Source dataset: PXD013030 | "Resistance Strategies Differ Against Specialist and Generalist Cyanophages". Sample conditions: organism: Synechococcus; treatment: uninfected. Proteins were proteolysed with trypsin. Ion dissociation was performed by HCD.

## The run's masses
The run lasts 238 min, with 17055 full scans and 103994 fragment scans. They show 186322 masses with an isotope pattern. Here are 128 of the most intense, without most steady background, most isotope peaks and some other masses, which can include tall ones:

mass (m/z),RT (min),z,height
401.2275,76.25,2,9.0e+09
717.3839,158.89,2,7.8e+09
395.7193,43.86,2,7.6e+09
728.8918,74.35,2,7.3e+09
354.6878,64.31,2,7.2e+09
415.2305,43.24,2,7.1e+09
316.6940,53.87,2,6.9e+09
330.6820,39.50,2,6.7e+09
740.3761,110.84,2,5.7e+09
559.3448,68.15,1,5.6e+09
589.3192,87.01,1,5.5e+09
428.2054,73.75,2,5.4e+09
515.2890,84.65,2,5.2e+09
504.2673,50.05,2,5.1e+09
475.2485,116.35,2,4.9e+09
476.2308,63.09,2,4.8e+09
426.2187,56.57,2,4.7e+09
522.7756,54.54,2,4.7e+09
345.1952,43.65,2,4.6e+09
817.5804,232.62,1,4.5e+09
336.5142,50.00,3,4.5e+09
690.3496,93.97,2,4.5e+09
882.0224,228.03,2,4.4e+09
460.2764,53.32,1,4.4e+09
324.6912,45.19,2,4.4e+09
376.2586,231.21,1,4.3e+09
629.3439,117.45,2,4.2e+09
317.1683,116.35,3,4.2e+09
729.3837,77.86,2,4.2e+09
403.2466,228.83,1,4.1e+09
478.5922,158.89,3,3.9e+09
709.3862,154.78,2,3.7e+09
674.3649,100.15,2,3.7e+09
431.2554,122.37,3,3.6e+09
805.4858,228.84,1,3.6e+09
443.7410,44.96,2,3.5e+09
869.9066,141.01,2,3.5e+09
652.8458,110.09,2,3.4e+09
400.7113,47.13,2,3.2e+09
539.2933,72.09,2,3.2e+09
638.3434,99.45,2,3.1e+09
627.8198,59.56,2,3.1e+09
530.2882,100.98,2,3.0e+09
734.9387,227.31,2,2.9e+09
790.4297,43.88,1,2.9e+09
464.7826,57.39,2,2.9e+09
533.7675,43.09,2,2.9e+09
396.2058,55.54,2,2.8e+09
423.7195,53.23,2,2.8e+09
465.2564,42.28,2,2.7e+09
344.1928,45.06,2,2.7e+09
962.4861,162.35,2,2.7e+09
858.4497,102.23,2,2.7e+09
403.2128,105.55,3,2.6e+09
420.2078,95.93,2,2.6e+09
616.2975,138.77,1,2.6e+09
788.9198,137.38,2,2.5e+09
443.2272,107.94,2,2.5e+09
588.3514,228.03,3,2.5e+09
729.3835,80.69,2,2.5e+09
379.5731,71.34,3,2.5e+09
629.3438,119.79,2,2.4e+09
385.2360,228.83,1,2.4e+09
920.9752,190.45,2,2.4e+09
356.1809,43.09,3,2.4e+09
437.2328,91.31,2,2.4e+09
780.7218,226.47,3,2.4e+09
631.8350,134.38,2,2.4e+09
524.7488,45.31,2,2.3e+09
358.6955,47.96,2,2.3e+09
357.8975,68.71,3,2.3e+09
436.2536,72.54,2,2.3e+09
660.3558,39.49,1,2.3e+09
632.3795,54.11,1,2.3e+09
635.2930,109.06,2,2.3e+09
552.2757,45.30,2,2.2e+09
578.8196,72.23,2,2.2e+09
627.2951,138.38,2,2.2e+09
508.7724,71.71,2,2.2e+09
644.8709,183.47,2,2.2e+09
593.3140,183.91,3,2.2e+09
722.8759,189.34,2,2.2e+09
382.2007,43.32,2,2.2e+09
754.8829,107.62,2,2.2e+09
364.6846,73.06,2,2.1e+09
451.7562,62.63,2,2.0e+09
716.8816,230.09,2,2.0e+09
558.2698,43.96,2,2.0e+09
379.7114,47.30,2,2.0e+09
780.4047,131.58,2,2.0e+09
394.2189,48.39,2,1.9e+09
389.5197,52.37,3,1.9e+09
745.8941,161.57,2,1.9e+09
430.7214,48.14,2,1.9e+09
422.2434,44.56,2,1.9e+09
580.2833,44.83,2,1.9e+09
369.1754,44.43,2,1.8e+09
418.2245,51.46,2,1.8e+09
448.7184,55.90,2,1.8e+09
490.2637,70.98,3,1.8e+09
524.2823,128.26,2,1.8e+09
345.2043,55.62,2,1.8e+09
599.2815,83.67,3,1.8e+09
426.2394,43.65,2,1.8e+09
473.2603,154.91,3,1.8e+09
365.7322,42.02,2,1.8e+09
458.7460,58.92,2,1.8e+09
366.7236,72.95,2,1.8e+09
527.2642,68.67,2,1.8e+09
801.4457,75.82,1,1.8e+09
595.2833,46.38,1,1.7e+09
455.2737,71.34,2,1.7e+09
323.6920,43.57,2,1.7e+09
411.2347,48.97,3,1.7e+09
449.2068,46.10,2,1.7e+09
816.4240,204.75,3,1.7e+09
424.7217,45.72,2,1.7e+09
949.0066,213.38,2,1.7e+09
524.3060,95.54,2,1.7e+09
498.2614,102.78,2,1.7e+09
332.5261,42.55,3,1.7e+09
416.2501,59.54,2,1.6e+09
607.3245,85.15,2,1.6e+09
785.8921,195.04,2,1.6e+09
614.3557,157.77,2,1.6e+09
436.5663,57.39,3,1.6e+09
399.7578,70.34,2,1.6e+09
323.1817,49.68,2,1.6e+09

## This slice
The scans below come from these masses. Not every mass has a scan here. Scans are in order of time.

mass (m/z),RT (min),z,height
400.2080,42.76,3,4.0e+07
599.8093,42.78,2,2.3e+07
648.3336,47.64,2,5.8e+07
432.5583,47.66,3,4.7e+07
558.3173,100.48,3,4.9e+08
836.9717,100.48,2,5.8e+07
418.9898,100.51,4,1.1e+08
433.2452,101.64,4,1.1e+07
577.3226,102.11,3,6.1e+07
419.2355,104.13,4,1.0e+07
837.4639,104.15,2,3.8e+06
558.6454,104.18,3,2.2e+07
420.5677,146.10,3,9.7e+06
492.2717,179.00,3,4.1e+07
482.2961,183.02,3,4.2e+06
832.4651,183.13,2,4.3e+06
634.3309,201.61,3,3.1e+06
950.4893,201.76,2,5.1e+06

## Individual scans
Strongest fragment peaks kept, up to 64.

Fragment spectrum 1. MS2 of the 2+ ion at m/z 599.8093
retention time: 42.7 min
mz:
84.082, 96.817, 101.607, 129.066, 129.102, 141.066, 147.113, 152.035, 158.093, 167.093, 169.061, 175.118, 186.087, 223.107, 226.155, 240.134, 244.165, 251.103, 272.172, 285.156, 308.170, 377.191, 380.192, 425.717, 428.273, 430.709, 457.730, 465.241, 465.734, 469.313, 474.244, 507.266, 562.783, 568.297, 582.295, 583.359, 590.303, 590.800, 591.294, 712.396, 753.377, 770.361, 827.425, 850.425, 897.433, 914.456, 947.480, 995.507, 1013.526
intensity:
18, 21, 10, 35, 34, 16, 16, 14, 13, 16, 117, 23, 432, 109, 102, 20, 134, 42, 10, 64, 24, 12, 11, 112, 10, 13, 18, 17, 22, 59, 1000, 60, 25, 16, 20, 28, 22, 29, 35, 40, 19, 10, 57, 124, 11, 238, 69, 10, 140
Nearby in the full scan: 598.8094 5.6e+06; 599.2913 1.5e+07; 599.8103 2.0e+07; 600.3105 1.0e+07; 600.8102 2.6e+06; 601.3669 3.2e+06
Assigned peaks: 147.11 is y1 +K, 244.17 is y2 +P, 469.31 is y4 +PK, 583.36 is y5 +N, 712.40 is y6 +E, 827.43 is y7 +D, 914.46 is y8 +S, 457.73 is y8²⁺, 1013.53 is y9 +V, 507.27 is y9²⁺, 186.09 is b2 +GQ, 285.16 is b3 +V, 129.10 is y1-H2O, 226.16 is y2-H2O, 897.43 is y8-NH3, 995.51 is y9-H2O, 562.78 is y10-NH3²⁺, 169.06 is b2-NH3, 158.09 is a2, 590.80 is prec-H2O²⁺, 591.29 is prec-NH3²⁺, 84.08 is immonium K-NH3
Plausible peptides: {"GQVSDENPKPK": "99%"}
Another precursor seems to contribute: SYPPGQHGQAR, charge 2, m/z 599.29; its peaks: 175.12 is y1, 251.10 is b2, 568.30 is y5, 753.38 is y7, 850.43 is y8, 947.48 is y9

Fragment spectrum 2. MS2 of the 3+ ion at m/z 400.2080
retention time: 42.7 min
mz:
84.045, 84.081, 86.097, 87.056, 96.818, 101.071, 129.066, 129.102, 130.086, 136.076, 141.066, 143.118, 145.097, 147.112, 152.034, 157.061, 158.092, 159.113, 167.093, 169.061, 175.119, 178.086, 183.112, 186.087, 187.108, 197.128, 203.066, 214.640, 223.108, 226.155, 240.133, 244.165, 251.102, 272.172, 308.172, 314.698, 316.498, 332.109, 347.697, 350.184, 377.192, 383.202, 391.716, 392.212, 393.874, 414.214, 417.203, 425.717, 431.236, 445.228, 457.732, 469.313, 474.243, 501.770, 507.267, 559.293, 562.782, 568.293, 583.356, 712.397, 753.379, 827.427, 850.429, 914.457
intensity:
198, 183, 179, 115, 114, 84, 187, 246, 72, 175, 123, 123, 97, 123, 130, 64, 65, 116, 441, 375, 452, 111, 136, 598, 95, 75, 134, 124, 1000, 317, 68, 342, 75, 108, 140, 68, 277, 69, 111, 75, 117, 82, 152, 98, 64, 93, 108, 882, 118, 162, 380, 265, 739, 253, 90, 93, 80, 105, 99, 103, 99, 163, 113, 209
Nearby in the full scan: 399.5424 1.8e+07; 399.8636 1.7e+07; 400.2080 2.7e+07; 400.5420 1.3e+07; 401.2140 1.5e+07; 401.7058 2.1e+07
Same neutral mass as scan 1, in a different charge state and at about the same time. Shared peaks include that scan's y2, y4, y5, y6, y7, y8, y8²⁺ and y9²⁺.
Assigned peaks: 147.11 is y1 +K, 244.17 is y2 +P, 469.31 is y4 +PK, 583.36 is y5 +N, 712.40 is y6 +E, 827.43 is y7 +D, 414.21 is y7²⁺, 914.46 is y8 +S, 457.73 is y8²⁺, 507.27 is y9²⁺ +V, 186.09 is b2 +GQ, 129.10 is y1-H2O, 130.09 is y1-NH3, 226.16 is y2-H2O, 347.70 is y6-H2O²⁺, 562.78 is y10-NH3²⁺, 169.06 is b2-NH3, 158.09 is a2, 332.11 is internal SDE, 84.05 is immonium E-H2O, 84.08 is immonium K-NH3, 87.06 is immonium N, 101.07 is immonium Q
Plausible peptides: {"GQVSDENPKPK": "99%"}
Another precursor seems to contribute: SYPPGQHGQAR, charge 3, m/z 399.86; its peaks: 175.12 is y1, 251.10 is b2, 431.24 is y4, 568.29 is y5, 753.38 is y7, 850.43 is y8

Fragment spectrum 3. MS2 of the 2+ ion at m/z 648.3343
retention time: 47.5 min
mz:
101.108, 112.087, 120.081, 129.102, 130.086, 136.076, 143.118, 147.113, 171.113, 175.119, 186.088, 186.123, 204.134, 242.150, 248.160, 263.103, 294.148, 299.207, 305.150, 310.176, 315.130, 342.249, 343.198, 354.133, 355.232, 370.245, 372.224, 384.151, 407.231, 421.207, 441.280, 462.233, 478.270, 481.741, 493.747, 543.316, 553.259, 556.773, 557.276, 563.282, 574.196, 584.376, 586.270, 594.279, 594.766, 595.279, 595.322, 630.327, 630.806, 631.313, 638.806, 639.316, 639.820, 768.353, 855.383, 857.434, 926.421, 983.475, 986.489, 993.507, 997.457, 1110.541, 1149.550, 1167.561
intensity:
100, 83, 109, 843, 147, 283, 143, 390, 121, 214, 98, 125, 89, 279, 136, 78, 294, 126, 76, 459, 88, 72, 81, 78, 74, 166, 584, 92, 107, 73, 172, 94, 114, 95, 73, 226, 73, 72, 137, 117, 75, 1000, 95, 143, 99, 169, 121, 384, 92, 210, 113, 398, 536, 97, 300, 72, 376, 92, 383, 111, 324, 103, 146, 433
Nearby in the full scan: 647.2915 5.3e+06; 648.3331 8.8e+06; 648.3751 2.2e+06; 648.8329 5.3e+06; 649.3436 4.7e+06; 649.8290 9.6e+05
Assigned peaks: 147.11 is y1 +K, 310.18 is y2 +Y, 553.26 is y4 +NE, 768.35 is y6 +SQ, 855.38 is y7 +S, 926.42 is y8 +A, 997.46 is y9 +A, 1110.54 is y10 +L, 1167.56 is y11 +G, 186.12 is b2 +KG, 299.21 is b3 +L, 370.25 is b4 +A, 441.28 is b5 +A, 986.49 is b10, 493.75 is b10²⁺, 1149.55 is b11 +Y, 129.10 is y1-H2O, 130.09 is y1-NH3, 421.21 is y3-H2O, 101.11 is a1, 342.25 is a4, 639.82 is prec-NH3²⁺, 143.12 is internal GL-CO, 171.11 is internal GL, 242.15 is internal GLA, 343.20 is internal LAAS, 136.08 is immonium Y
Plausible peptides: {"KGLAASSQNEYK": "99%"}

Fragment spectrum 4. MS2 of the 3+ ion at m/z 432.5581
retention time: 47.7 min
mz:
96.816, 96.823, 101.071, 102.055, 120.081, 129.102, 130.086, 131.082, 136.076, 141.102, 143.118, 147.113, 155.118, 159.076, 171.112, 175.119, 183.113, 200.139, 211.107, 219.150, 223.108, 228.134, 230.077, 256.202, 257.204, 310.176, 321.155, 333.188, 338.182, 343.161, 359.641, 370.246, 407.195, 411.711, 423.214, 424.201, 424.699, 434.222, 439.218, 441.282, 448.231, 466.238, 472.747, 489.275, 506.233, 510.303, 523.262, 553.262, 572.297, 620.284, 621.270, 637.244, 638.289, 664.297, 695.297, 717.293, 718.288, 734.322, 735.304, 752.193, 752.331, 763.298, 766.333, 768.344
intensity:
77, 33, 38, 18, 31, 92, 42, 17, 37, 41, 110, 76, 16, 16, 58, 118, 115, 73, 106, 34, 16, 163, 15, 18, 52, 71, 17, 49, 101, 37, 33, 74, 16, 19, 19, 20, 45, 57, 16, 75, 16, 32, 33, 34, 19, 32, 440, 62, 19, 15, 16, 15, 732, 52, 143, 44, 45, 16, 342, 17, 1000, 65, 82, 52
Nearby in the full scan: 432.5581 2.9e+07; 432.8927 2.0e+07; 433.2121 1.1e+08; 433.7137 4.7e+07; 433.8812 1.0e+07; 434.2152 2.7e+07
Same neutral mass as scan 3, at another charge and at about the same time. Shared peaks include that scan's b4, b5, y1, y2, y4 and y6.
Assigned peaks: 147.11 is y1 +K, 310.18 is y2 +Y, 439.22 is y3 +E, 553.26 is y4 +N, 768.34 is y6 +SQ, 370.25 is b4, 441.28 is b5 +A, 129.10 is y1-H2O, 130.09 is y1-NH3, 211.11 is y3-H2O²⁺, 664.30 is y5-NH3, 141.10 is b3-H2O²⁺, 510.30 is b6-H2O, 101.07 is immonium Q, 102.06 is immonium E, 136.08 is immonium Y
Plausible peptides: {"KGLAASSQNEYK": "90%"}
Another precursor seems to contribute: INDGQYR, charge 2, m/z 433.21; its peaks: 175.12 is y1, 228.13 is b2, 338.18 is y2, 343.16 is b3, 466.24 is y3, 523.26 is y4, 638.29 is y5, 752.33 is y6

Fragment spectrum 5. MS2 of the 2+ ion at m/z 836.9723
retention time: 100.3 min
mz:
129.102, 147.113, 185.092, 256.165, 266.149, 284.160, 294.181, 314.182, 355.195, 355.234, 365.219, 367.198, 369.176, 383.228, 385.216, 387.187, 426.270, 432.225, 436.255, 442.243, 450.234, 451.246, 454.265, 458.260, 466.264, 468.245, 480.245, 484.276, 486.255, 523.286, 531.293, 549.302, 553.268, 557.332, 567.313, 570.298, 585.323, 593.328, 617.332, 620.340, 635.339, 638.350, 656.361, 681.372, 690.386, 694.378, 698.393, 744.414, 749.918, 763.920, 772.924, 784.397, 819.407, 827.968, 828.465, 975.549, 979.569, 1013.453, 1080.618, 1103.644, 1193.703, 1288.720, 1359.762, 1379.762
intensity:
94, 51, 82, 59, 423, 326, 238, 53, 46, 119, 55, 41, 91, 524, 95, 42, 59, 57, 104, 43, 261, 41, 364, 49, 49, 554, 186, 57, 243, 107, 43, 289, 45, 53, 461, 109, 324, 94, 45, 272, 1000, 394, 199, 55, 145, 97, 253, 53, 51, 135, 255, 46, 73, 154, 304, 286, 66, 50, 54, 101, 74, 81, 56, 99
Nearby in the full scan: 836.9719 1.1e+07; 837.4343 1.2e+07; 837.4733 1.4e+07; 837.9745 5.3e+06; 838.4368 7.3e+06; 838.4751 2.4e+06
Assigned peaks: 147.11 is y1 +K, 294.18 is y2 +F, 480.25 is y4 +GE, 593.33 is y5 +I, 694.38 is y6 +T, 975.55 is y9 +PAL, 1103.64 is y10 +K, 1288.72 is y12 +GQ, 1359.76 is y13 +A, 744.41 is y14²⁺ +Q, 772.92 is y15²⁺ +G, 314.18 is b3 +KGQ, 385.22 is b4 +A, 442.24 is b5 +G, 570.30 is b6 +Q, 698.39 is b7 +K, 979.57 is b10 +PAL, 1080.62 is b11 +T, 1193.70 is b12 +I, 1379.76 is b14 +GE, 690.39 is b14²⁺, 763.92 is b15²⁺ +F, 129.10 is y1-H2O, 553.27 is b6-NH3, 681.37 is b7-NH3, 827.97 is prec-H2O²⁺, 828.47 is prec-NH3²⁺, 383.23 is internal PALT
Plausible peptides: {"KGQAGQKPALTIGEFK": "99%"}

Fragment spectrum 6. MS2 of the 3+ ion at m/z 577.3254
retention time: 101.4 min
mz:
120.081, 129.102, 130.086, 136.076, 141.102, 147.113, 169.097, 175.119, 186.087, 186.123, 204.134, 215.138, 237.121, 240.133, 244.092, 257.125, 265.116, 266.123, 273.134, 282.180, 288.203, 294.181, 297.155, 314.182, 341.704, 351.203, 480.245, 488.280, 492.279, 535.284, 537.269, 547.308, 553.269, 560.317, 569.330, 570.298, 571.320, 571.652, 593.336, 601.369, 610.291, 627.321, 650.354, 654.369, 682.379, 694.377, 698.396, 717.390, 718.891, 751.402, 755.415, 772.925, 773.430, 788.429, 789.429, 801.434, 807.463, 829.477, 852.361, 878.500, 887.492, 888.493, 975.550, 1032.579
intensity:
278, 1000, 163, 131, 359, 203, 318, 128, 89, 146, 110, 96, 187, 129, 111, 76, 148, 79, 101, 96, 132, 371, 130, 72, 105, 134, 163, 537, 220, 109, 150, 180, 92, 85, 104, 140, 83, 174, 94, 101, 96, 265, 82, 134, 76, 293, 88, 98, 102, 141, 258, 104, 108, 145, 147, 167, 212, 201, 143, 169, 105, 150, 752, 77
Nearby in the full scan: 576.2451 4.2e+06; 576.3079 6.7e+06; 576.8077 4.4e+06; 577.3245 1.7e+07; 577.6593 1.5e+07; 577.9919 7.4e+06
Against scan 5, the neutral mass is about 57.02 Da heavier. Shared peaks include that scan's b3, b6, y1, y2, y4, y6 and y9. Moved by the same mass, divided by the ion's charge: that scan's b7 to 755.42, b14²⁺ to 718.89, y14²⁺ to 772.93, y15²⁺ to 801.43.
Assigned peaks: 147.11 is y1 +K, 294.18 is y2 +F, 480.25 is y4 +GE, 694.38 is y6 +TI, 807.46 is y7 +L, 878.50 is y8 +A, 975.55 is y9 +P, 488.28 is y9²⁺, 772.93 is y14²⁺, 801.43 is y15²⁺ +G, 186.12 is b2 +KG, 314.18 is b3 +Q, 570.30 is b6 +AGQ, 755.42 is b7 +K[Carbamidomethyl], 654.37 is b13²⁺, 718.89 is b14²⁺ +E, 129.10 is y1-H2O, 130.09 is y1-NH3, 169.10 is b2-NH3, 297.16 is b3-NH3, 553.27 is b6-NH3, 560.32 is b11-H2O²⁺, 571.32 is prec-H2O³⁺, 571.65 is prec-NH3³⁺, 186.09 is internal GQ, 215.14 is internal LT, 257.13 is internal GQA, 282.18 is internal PAL, 120.08 is immonium F, 773.43 is y14²⁺+i
Plausible peptides: {"KGQAGQK[Carbamidomethyl]PALTIGEFK": "65%"}

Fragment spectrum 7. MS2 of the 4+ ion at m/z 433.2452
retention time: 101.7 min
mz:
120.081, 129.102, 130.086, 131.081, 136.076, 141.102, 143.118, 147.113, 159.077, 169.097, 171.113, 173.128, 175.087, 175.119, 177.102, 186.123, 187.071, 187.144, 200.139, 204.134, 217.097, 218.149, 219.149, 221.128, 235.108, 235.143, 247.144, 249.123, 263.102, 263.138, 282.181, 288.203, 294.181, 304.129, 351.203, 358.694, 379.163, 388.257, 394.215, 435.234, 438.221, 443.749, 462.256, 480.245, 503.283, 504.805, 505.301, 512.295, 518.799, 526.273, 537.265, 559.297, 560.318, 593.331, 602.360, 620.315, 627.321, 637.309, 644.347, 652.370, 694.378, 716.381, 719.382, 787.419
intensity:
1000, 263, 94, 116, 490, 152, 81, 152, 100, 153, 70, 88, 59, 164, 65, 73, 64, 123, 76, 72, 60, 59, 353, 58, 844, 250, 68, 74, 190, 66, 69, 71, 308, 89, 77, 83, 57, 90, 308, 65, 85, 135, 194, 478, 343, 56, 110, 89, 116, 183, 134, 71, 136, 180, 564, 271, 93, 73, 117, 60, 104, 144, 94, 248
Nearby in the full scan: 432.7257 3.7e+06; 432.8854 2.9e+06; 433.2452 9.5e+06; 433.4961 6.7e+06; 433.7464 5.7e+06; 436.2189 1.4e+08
Assigned peaks: 147.11 is y1 +K, 294.18 is y2 +F, 480.25 is y4 +GE, 593.33 is y5 +I, 694.38 is y6 +T, 186.12 is b1 +[Carbamidomethyl]-K, 627.32 is b6, 462.26 is b9²⁺ +KPA, 518.80 is b10²⁺ +L, 129.10 is y1-H2O, 130.09 is y1-NH3, 177.10 is b3-H2O²⁺, 560.32 is b11-H2O²⁺, 282.18 is internal PAL, 120.08 is immonium F
Plausible peptides: {"[Carbamidomethyl]-KGQAGQKPALTIGEFK": "40%", "K[Carbamidomethyl]GQAGQKPALTIGEFK": "20%"}
Same sequence; the site is what is uncertain.

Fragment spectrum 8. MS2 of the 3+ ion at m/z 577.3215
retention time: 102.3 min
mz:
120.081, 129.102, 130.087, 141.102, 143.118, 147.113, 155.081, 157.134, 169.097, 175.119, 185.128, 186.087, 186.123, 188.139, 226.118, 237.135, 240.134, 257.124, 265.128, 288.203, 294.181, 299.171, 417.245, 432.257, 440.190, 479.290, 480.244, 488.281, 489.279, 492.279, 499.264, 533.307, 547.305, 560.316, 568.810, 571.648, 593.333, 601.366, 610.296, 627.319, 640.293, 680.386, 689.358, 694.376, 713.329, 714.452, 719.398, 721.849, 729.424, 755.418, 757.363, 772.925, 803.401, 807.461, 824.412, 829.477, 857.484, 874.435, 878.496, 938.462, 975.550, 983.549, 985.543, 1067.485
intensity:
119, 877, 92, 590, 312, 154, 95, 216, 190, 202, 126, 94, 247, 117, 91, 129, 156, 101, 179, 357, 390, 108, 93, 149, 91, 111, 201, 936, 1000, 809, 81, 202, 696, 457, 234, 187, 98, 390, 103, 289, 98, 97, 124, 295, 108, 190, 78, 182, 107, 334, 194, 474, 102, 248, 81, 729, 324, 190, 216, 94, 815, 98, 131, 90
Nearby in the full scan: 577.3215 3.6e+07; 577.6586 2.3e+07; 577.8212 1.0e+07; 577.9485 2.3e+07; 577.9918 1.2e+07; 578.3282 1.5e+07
Assigned peaks: 147.11 is y1 +K, 294.18 is y2 +F, 480.24 is y4 +GE, 593.33 is y5 +I, 694.38 is y6 +T, 807.46 is y7 +L, 878.50 is y8 +A, 975.55 is y9 +P, 488.28 is y9²⁺, 680.39 is y13²⁺, 772.93 is y15²⁺ +GQ, 499.26 is b5, 627.32 is b6 +Q, 755.42 is b7 +K, 129.10 is y1-H2O, 130.09 is y1-NH3, 226.12 is b2-NH3, 610.30 is b6-NH3, 560.32 is b11-H2O²⁺, 571.65 is prec-NH3³⁺, 257.12 is internal GQA, 120.08 is immonium F
Plausible peptides: {"K[Carbamidomethyl]GQAGQKPALTIGEFK": "50%", "[Carbamidomethyl]-KGQAGQKPALTIGEFK": "25%"}
Same sequence; the site is what is uncertain.

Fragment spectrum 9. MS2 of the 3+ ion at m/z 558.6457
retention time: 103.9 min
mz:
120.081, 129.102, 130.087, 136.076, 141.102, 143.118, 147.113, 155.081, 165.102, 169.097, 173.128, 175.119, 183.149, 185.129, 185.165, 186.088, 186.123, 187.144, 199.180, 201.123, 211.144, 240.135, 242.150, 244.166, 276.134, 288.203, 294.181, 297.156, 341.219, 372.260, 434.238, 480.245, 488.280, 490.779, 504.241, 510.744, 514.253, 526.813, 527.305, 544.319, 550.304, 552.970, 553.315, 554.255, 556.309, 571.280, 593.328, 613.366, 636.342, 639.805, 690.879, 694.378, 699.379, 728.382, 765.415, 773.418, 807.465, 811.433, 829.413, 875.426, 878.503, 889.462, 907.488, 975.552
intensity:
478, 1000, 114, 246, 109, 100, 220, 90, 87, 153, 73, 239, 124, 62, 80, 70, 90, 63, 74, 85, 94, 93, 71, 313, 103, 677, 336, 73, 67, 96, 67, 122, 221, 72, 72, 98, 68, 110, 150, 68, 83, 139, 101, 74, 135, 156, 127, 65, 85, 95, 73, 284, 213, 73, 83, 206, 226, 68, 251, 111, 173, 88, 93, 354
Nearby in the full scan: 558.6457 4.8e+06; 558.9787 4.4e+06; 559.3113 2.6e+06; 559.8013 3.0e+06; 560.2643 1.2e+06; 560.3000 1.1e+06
Against scan 5, this peptide measures about 0.99 Da heavier. Shared peaks include scan 5's y1, y2, y4, y5, y6 and y9. Moved by the same mass, divided by the ion's charge: scan 5's b6 to 571.28, b7 to 699.38, b14²⁺ to 690.88, y15²⁺ to 773.42.
Assigned peaks: 147.11 is y1 +K, 294.18 is y2 +F, 480.25 is y4 +GE, 593.33 is y5 +I, 694.38 is y6 +T, 807.47 is y7 +L, 878.50 is y8 +A, 975.55 is y9 +P, 488.28 is y9²⁺, 773.42 is y15²⁺, 186.12 is b2 +KG, 571.28 is b6, 699.38 is b7 +K, 434.24 is b9²⁺ +PA, 490.78 is b10²⁺ +L, 690.88 is b14²⁺, 129.10 is y1-H2O, 130.09 is y1-NH3, 169.10 is b2-NH3, 297.16 is b3-NH3, 554.26 is b6-NH3, 552.97 is prec-NH3³⁺, 185.13 is internal AL, 186.09 is internal GQ, 120.08 is immonium F
Plausible peptides: {"KGQAGQ[Deamidated]KPALTIGEFK": "55%", "KGQ[Deamidated]AGQKPALTIGEFK": "40%"}
Same sequence; the site is what is uncertain.

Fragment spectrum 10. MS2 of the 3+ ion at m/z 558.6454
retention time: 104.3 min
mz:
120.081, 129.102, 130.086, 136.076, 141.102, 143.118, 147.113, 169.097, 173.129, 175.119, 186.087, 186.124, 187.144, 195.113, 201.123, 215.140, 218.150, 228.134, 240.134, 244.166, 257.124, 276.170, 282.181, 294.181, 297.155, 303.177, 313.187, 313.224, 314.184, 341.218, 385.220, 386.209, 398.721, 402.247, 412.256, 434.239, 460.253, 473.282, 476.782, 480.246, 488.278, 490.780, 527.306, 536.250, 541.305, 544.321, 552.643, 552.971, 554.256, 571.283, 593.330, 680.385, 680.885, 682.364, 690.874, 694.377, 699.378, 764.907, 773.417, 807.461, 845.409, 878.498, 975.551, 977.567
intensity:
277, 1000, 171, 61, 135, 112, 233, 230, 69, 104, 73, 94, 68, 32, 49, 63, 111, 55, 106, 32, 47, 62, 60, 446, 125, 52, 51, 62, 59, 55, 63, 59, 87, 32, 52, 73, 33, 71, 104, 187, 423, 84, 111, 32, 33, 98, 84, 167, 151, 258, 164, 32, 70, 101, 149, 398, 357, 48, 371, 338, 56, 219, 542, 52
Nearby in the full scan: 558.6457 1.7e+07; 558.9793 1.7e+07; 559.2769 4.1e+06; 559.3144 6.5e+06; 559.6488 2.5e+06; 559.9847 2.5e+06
Against scan 5, the neutral mass is about 0.98 Da heavier. Shared peaks include that scan's b3, b4, y1, y2, y4, y5, y6 and y9. Moved by the same mass, divided by the ion's charge: that scan's b6 to 571.28, b7 to 699.38, b14²⁺ to 690.87, y15²⁺ to 773.42.
Assigned peaks: 147.11 is y1 +K, 294.18 is y2 +F, 480.25 is y4 +GE, 593.33 is y5 +I, 694.38 is y6 +T, 807.46 is y7 +L, 878.50 is y8 +A, 975.55 is y9 +P, 488.28 is y9²⁺, 773.42 is y15²⁺, 186.12 is b2 +KG, 314.18 is b3 +Q, 385.22 is b4 +A, 571.28 is b6 +GQ[Deamidated], 699.38 is b7 +K, 398.72 is b8²⁺ +P, 434.24 is b9²⁺ +A, 490.78 is b10²⁺ +L, 541.31 is b11²⁺ +T, 690.87 is b14²⁺ +IGE, 129.10 is y1-H2O, 130.09 is y1-NH3, 276.17 is y2-H2O, 764.91 is y15-NH3²⁺, 169.10 is b2-NH3, 297.16 is b3-NH3, 554.26 is b6-NH3, 552.64 is prec-H2O³⁺, 552.97 is prec-NH3³⁺, 186.09 is internal GQ, 187.14 is internal LT-CO, 215.14 is internal LT, 257.12 is internal GQA, 282.18 is internal PAL, 120.08 is immonium F
Plausible peptides: {"KGQAGQ[Deamidated]KPALTIGEFK": "85%", "KGQ[Deamidated]AGQKPALTIGEFK": "10%"}
Same sequence; the site is what is uncertain.

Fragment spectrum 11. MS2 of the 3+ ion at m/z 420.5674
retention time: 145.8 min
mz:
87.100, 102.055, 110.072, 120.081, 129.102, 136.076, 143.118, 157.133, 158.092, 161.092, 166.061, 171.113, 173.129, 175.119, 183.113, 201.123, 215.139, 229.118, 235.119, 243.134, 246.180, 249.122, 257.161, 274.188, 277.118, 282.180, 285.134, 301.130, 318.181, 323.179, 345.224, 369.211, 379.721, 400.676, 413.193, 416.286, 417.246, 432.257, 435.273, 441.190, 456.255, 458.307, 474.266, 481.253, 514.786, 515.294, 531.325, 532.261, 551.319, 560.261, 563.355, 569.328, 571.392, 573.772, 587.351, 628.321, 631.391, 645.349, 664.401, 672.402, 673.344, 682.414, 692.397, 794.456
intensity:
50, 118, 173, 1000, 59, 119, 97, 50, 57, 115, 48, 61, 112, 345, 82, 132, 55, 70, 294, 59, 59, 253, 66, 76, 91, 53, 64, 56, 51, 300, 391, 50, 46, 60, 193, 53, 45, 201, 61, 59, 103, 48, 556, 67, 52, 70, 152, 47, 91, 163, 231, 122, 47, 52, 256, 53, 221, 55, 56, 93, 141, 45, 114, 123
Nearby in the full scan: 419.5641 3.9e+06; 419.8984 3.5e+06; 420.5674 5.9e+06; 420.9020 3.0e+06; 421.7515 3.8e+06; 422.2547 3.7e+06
Assigned peaks: 175.12 is y1 +R, 274.19 is y2 +V, 345.22 is y3 +A, 474.27 is y4 +E, 587.35 is y5 +L, 413.19 is b3 +FQH, 560.26 is b4 +F, 673.34 is b5 +L, 158.09 is y1-NH3, 257.16 is y2-NH3, 456.26 is y4-H2O, 645.35 is a5, 143.12 is internal AV-CO, 171.11 is internal AV, 215.14 is internal LE-CO, 243.13 is internal LE, 285.13 is internal HF, 102.06 is immonium E, 110.07 is immonium H, 120.08 is immonium F
Plausible peptides: {"FQHFLLEAVR": "99%"}

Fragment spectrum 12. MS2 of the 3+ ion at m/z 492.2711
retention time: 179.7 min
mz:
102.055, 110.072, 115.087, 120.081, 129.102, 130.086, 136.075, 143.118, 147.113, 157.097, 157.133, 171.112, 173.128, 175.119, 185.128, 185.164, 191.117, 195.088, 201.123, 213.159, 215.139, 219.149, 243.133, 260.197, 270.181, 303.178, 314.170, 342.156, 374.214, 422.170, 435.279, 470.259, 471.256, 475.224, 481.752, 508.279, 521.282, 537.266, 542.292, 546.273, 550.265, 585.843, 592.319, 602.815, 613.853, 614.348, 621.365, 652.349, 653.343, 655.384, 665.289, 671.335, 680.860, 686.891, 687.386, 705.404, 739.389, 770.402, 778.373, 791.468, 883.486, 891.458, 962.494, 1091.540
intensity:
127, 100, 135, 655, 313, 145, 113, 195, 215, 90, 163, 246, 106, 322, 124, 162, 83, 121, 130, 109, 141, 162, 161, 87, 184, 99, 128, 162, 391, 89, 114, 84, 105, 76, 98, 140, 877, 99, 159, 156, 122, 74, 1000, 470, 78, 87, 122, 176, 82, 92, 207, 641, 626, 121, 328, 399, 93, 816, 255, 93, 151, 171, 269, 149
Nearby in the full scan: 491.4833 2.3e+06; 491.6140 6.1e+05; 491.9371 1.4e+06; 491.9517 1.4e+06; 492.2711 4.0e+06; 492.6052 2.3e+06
Assigned peaks: 175.12 is y1 +R, 303.18 is y2 +Q, 374.21 is y3 +A, 521.28 is y4 +F, 592.32 is y5 +A, 705.40 is y6 +L, 471.26 is b5, 542.29 is b6 +A, 671.34 is b7 +E, 770.40 is b8 +V, 883.49 is b9 +L, 157.13 is internal LA-CO, 185.13 is internal LA, 185.16 is internal VL-CO, 213.16 is internal VL, 102.06 is immonium E, 120.08 is immonium F
Plausible peptides: {"KGDVAAEVLAFAQR": "99%"}
Another precursor seems to contribute: IGVLEALIDKC[Carbamidomethyl]DK, charge 3, m/z 491.94; its peaks: 147.11 is y1, 171.11 is b2, 270.18 is b3, 422.17 is y3, 550.27 is y4, 665.29 is y5, 778.37 is y6, 891.46 is y7, 962.49 is y8, 1091.54 is y9

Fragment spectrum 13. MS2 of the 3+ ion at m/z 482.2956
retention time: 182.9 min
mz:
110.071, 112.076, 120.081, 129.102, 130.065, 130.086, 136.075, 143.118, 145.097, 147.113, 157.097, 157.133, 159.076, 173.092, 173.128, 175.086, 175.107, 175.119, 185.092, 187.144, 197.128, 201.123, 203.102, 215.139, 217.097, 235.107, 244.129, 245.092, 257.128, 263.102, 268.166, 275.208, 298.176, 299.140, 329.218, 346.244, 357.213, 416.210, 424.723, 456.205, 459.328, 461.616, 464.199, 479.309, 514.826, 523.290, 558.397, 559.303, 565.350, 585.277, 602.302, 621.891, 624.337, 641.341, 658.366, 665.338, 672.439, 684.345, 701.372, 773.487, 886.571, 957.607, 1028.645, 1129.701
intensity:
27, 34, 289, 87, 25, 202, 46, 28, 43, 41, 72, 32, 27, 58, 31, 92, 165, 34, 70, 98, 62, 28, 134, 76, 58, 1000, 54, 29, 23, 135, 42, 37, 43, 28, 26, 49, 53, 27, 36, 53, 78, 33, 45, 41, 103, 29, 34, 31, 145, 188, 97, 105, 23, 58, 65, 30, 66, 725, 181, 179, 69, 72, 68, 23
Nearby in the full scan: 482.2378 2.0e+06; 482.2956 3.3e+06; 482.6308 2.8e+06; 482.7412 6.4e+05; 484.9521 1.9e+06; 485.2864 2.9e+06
Assigned peaks: 147.11 is y1 +K, 275.21 is y2 +K, 346.24 is y3 +A, 459.33 is y4 +L, 558.40 is y5 +V, 672.44 is y6 +N, 773.49 is y7 +T, 886.57 is y8 +I, 957.61 is y9 +A, 479.31 is y9²⁺, 1028.65 is y10 +A, 514.83 is y10²⁺, 1129.70 is y11 +T, 565.35 is y11²⁺, 621.89 is y12²⁺ +L, 203.10 is b2 +TT, 559.30 is b6, 129.10 is y1-H2O, 130.09 is y1-NH3, 329.22 is y3-NH3, 185.09 is b2-H2O, 298.18 is b3-H2O, 175.11 is a2, 244.13 is internal TAA, 357.21 is internal LTAA
Plausible peptides: {"TTLTAAITNVLAKK": "99%"}

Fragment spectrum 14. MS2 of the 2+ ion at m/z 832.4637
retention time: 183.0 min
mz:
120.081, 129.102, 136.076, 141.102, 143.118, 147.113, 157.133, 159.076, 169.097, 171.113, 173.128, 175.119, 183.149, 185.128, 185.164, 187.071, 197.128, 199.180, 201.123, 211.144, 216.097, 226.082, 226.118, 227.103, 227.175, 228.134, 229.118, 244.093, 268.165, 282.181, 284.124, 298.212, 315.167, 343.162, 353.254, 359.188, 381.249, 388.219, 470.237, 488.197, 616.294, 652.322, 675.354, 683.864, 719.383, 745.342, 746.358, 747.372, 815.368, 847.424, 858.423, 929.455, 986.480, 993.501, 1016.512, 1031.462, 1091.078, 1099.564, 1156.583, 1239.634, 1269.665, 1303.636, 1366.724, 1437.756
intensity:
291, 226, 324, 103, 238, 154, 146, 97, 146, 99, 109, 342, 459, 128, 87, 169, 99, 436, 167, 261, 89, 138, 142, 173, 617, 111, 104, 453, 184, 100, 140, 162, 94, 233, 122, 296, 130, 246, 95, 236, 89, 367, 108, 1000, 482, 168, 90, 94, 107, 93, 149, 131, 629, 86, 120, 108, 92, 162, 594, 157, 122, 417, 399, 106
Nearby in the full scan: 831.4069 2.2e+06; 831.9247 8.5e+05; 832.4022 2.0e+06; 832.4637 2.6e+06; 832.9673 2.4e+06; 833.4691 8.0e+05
Assigned peaks: 147.11 is y1 +K, 359.19 is y3 +PD, 616.29 is y5 +EQ, 745.34 is y6 +E, 858.42 is y7 +L, 929.46 is y8 +A, 986.48 is y9 +G, 1099.56 is y10 +L, 1156.58 is y11 +G, 1269.67 is y12 +I, 1366.72 is y13 +P, 683.86 is y13²⁺, 1437.76 is y14 +A, 719.38 is y14²⁺, 227.18 is b2 +LL, 298.21 is b3 +A, 129.10 is y1-H2O, 675.35 is y13-NH3²⁺, 199.18 is a2, 141.10 is internal AP-CO, 143.12 is internal IG-CO, 157.13 is internal LA-CO, 169.10 is internal AP, 171.11 is internal IG, 183.15 is internal PI-CO, 185.13 is internal LA, 211.14 is internal PI, 226.12 is internal QP, 228.13 is internal GLG, 268.17 is internal PIG, 282.18 is internal LAP, 381.25 is internal PIGL
Plausible peptides: {"LLAPIGLGALEEQPDK": "99%"}

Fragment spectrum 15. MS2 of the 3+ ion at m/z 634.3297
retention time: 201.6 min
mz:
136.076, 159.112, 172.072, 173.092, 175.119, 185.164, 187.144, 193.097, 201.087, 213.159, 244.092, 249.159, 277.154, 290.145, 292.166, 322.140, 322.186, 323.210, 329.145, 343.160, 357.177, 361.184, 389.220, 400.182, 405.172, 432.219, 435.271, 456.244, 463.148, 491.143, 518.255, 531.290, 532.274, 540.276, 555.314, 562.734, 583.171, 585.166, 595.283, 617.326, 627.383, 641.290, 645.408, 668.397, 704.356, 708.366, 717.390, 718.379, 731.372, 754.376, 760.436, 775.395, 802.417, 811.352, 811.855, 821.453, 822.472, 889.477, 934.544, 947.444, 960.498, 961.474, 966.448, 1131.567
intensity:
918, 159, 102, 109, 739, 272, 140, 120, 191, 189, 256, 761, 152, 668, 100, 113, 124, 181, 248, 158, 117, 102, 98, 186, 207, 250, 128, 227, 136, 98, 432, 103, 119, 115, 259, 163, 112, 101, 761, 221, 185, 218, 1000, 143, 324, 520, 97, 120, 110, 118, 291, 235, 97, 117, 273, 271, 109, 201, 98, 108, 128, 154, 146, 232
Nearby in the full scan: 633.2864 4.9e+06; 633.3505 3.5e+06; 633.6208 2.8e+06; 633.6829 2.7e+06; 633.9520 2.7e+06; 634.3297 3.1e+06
Assigned peaks: 175.12 is y1 +R, 290.15 is y2 +D, 361.18 is y3 +A, 432.22 is y4 +A, 595.28 is y5 +Y, 708.37 is y6 +L, 821.45 is y7 +L, 201.09 is b2 +AE, 329.15 is b3 +Q, 400.18 is b4 +A, 966.45 is b10, 173.09 is a2, 136.08 is immonium Y
Plausible peptides: {"AEQAPAPTAELLLYAADR isolated at M+1": "99%"}

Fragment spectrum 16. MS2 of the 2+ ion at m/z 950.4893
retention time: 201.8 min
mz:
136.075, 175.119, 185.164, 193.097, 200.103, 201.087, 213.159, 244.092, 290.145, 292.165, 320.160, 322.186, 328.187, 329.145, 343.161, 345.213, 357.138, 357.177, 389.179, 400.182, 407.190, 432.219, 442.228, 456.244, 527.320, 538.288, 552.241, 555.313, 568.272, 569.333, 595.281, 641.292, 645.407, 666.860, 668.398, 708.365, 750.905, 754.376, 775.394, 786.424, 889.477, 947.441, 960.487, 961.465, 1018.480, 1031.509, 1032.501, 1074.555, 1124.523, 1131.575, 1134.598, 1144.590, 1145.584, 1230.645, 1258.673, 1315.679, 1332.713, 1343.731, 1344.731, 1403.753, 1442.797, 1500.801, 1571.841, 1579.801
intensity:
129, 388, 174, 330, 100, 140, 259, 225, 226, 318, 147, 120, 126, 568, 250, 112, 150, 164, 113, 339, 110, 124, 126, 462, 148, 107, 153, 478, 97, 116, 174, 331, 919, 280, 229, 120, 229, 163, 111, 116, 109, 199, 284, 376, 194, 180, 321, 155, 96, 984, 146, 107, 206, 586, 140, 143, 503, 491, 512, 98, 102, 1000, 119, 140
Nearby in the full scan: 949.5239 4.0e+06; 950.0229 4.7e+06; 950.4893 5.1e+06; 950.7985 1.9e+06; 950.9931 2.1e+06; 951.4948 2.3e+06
Assigned peaks: 175.12 is y1 +R, 290.15 is y2 +D, 432.22 is y4 +AA, 595.28 is y5 +Y, 708.37 is y6 +L, 1332.71 is y12, 666.86 is y12²⁺, 1403.75 is y13 +A, 1500.80 is y14 +P, 750.91 is y14²⁺, 1571.84 is y15 +A, 786.42 is y15²⁺, 201.09 is b2 +AE, 329.15 is b3 +Q, 400.18 is b4 +A, 568.27 is b6 +PA, 1315.68 is y12-NH3, 136.08 is immonium Y
Plausible peptides: {"AEQAPAPTAELLLYAADR": "99%"}

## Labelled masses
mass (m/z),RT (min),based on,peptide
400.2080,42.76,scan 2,GQVSDENPKPK
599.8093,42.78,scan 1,GQVSDENPKPK
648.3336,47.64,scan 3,KGLAASSQNEYK
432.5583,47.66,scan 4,KGLAASSQNEYK
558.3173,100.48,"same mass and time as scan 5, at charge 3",KGQAGQKPALTIGEFK
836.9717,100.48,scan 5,KGQAGQKPALTIGEFK
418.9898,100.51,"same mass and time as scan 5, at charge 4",KGQAGQKPALTIGEFK
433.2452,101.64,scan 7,[Carbamidomethyl]-KGQAGQKPALTIGEFK (only a guess)
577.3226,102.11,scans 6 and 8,KGQAGQK[Carbamidomethyl]PALTIGEFK (uncertain)
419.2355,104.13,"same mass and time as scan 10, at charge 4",KGQAGQ[Deamidated]KPALTIGEFK (site uncertain)
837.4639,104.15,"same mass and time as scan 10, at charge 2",KGQAGQ[Deamidated]KPALTIGEFK (site uncertain)
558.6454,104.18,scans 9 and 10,KGQAGQ[Deamidated]KPALTIGEFK (site uncertain)
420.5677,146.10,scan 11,FQHFLLEAVR
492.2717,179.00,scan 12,KGDVAAEVLAFAQR
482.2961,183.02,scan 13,TTLTAAITNVLAKK
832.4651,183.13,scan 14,LLAPIGLGALEEQPDK
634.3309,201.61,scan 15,AEQAPAPTAELLLYAADR isolated at M+1
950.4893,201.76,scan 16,AEQAPAPTAELLLYAADR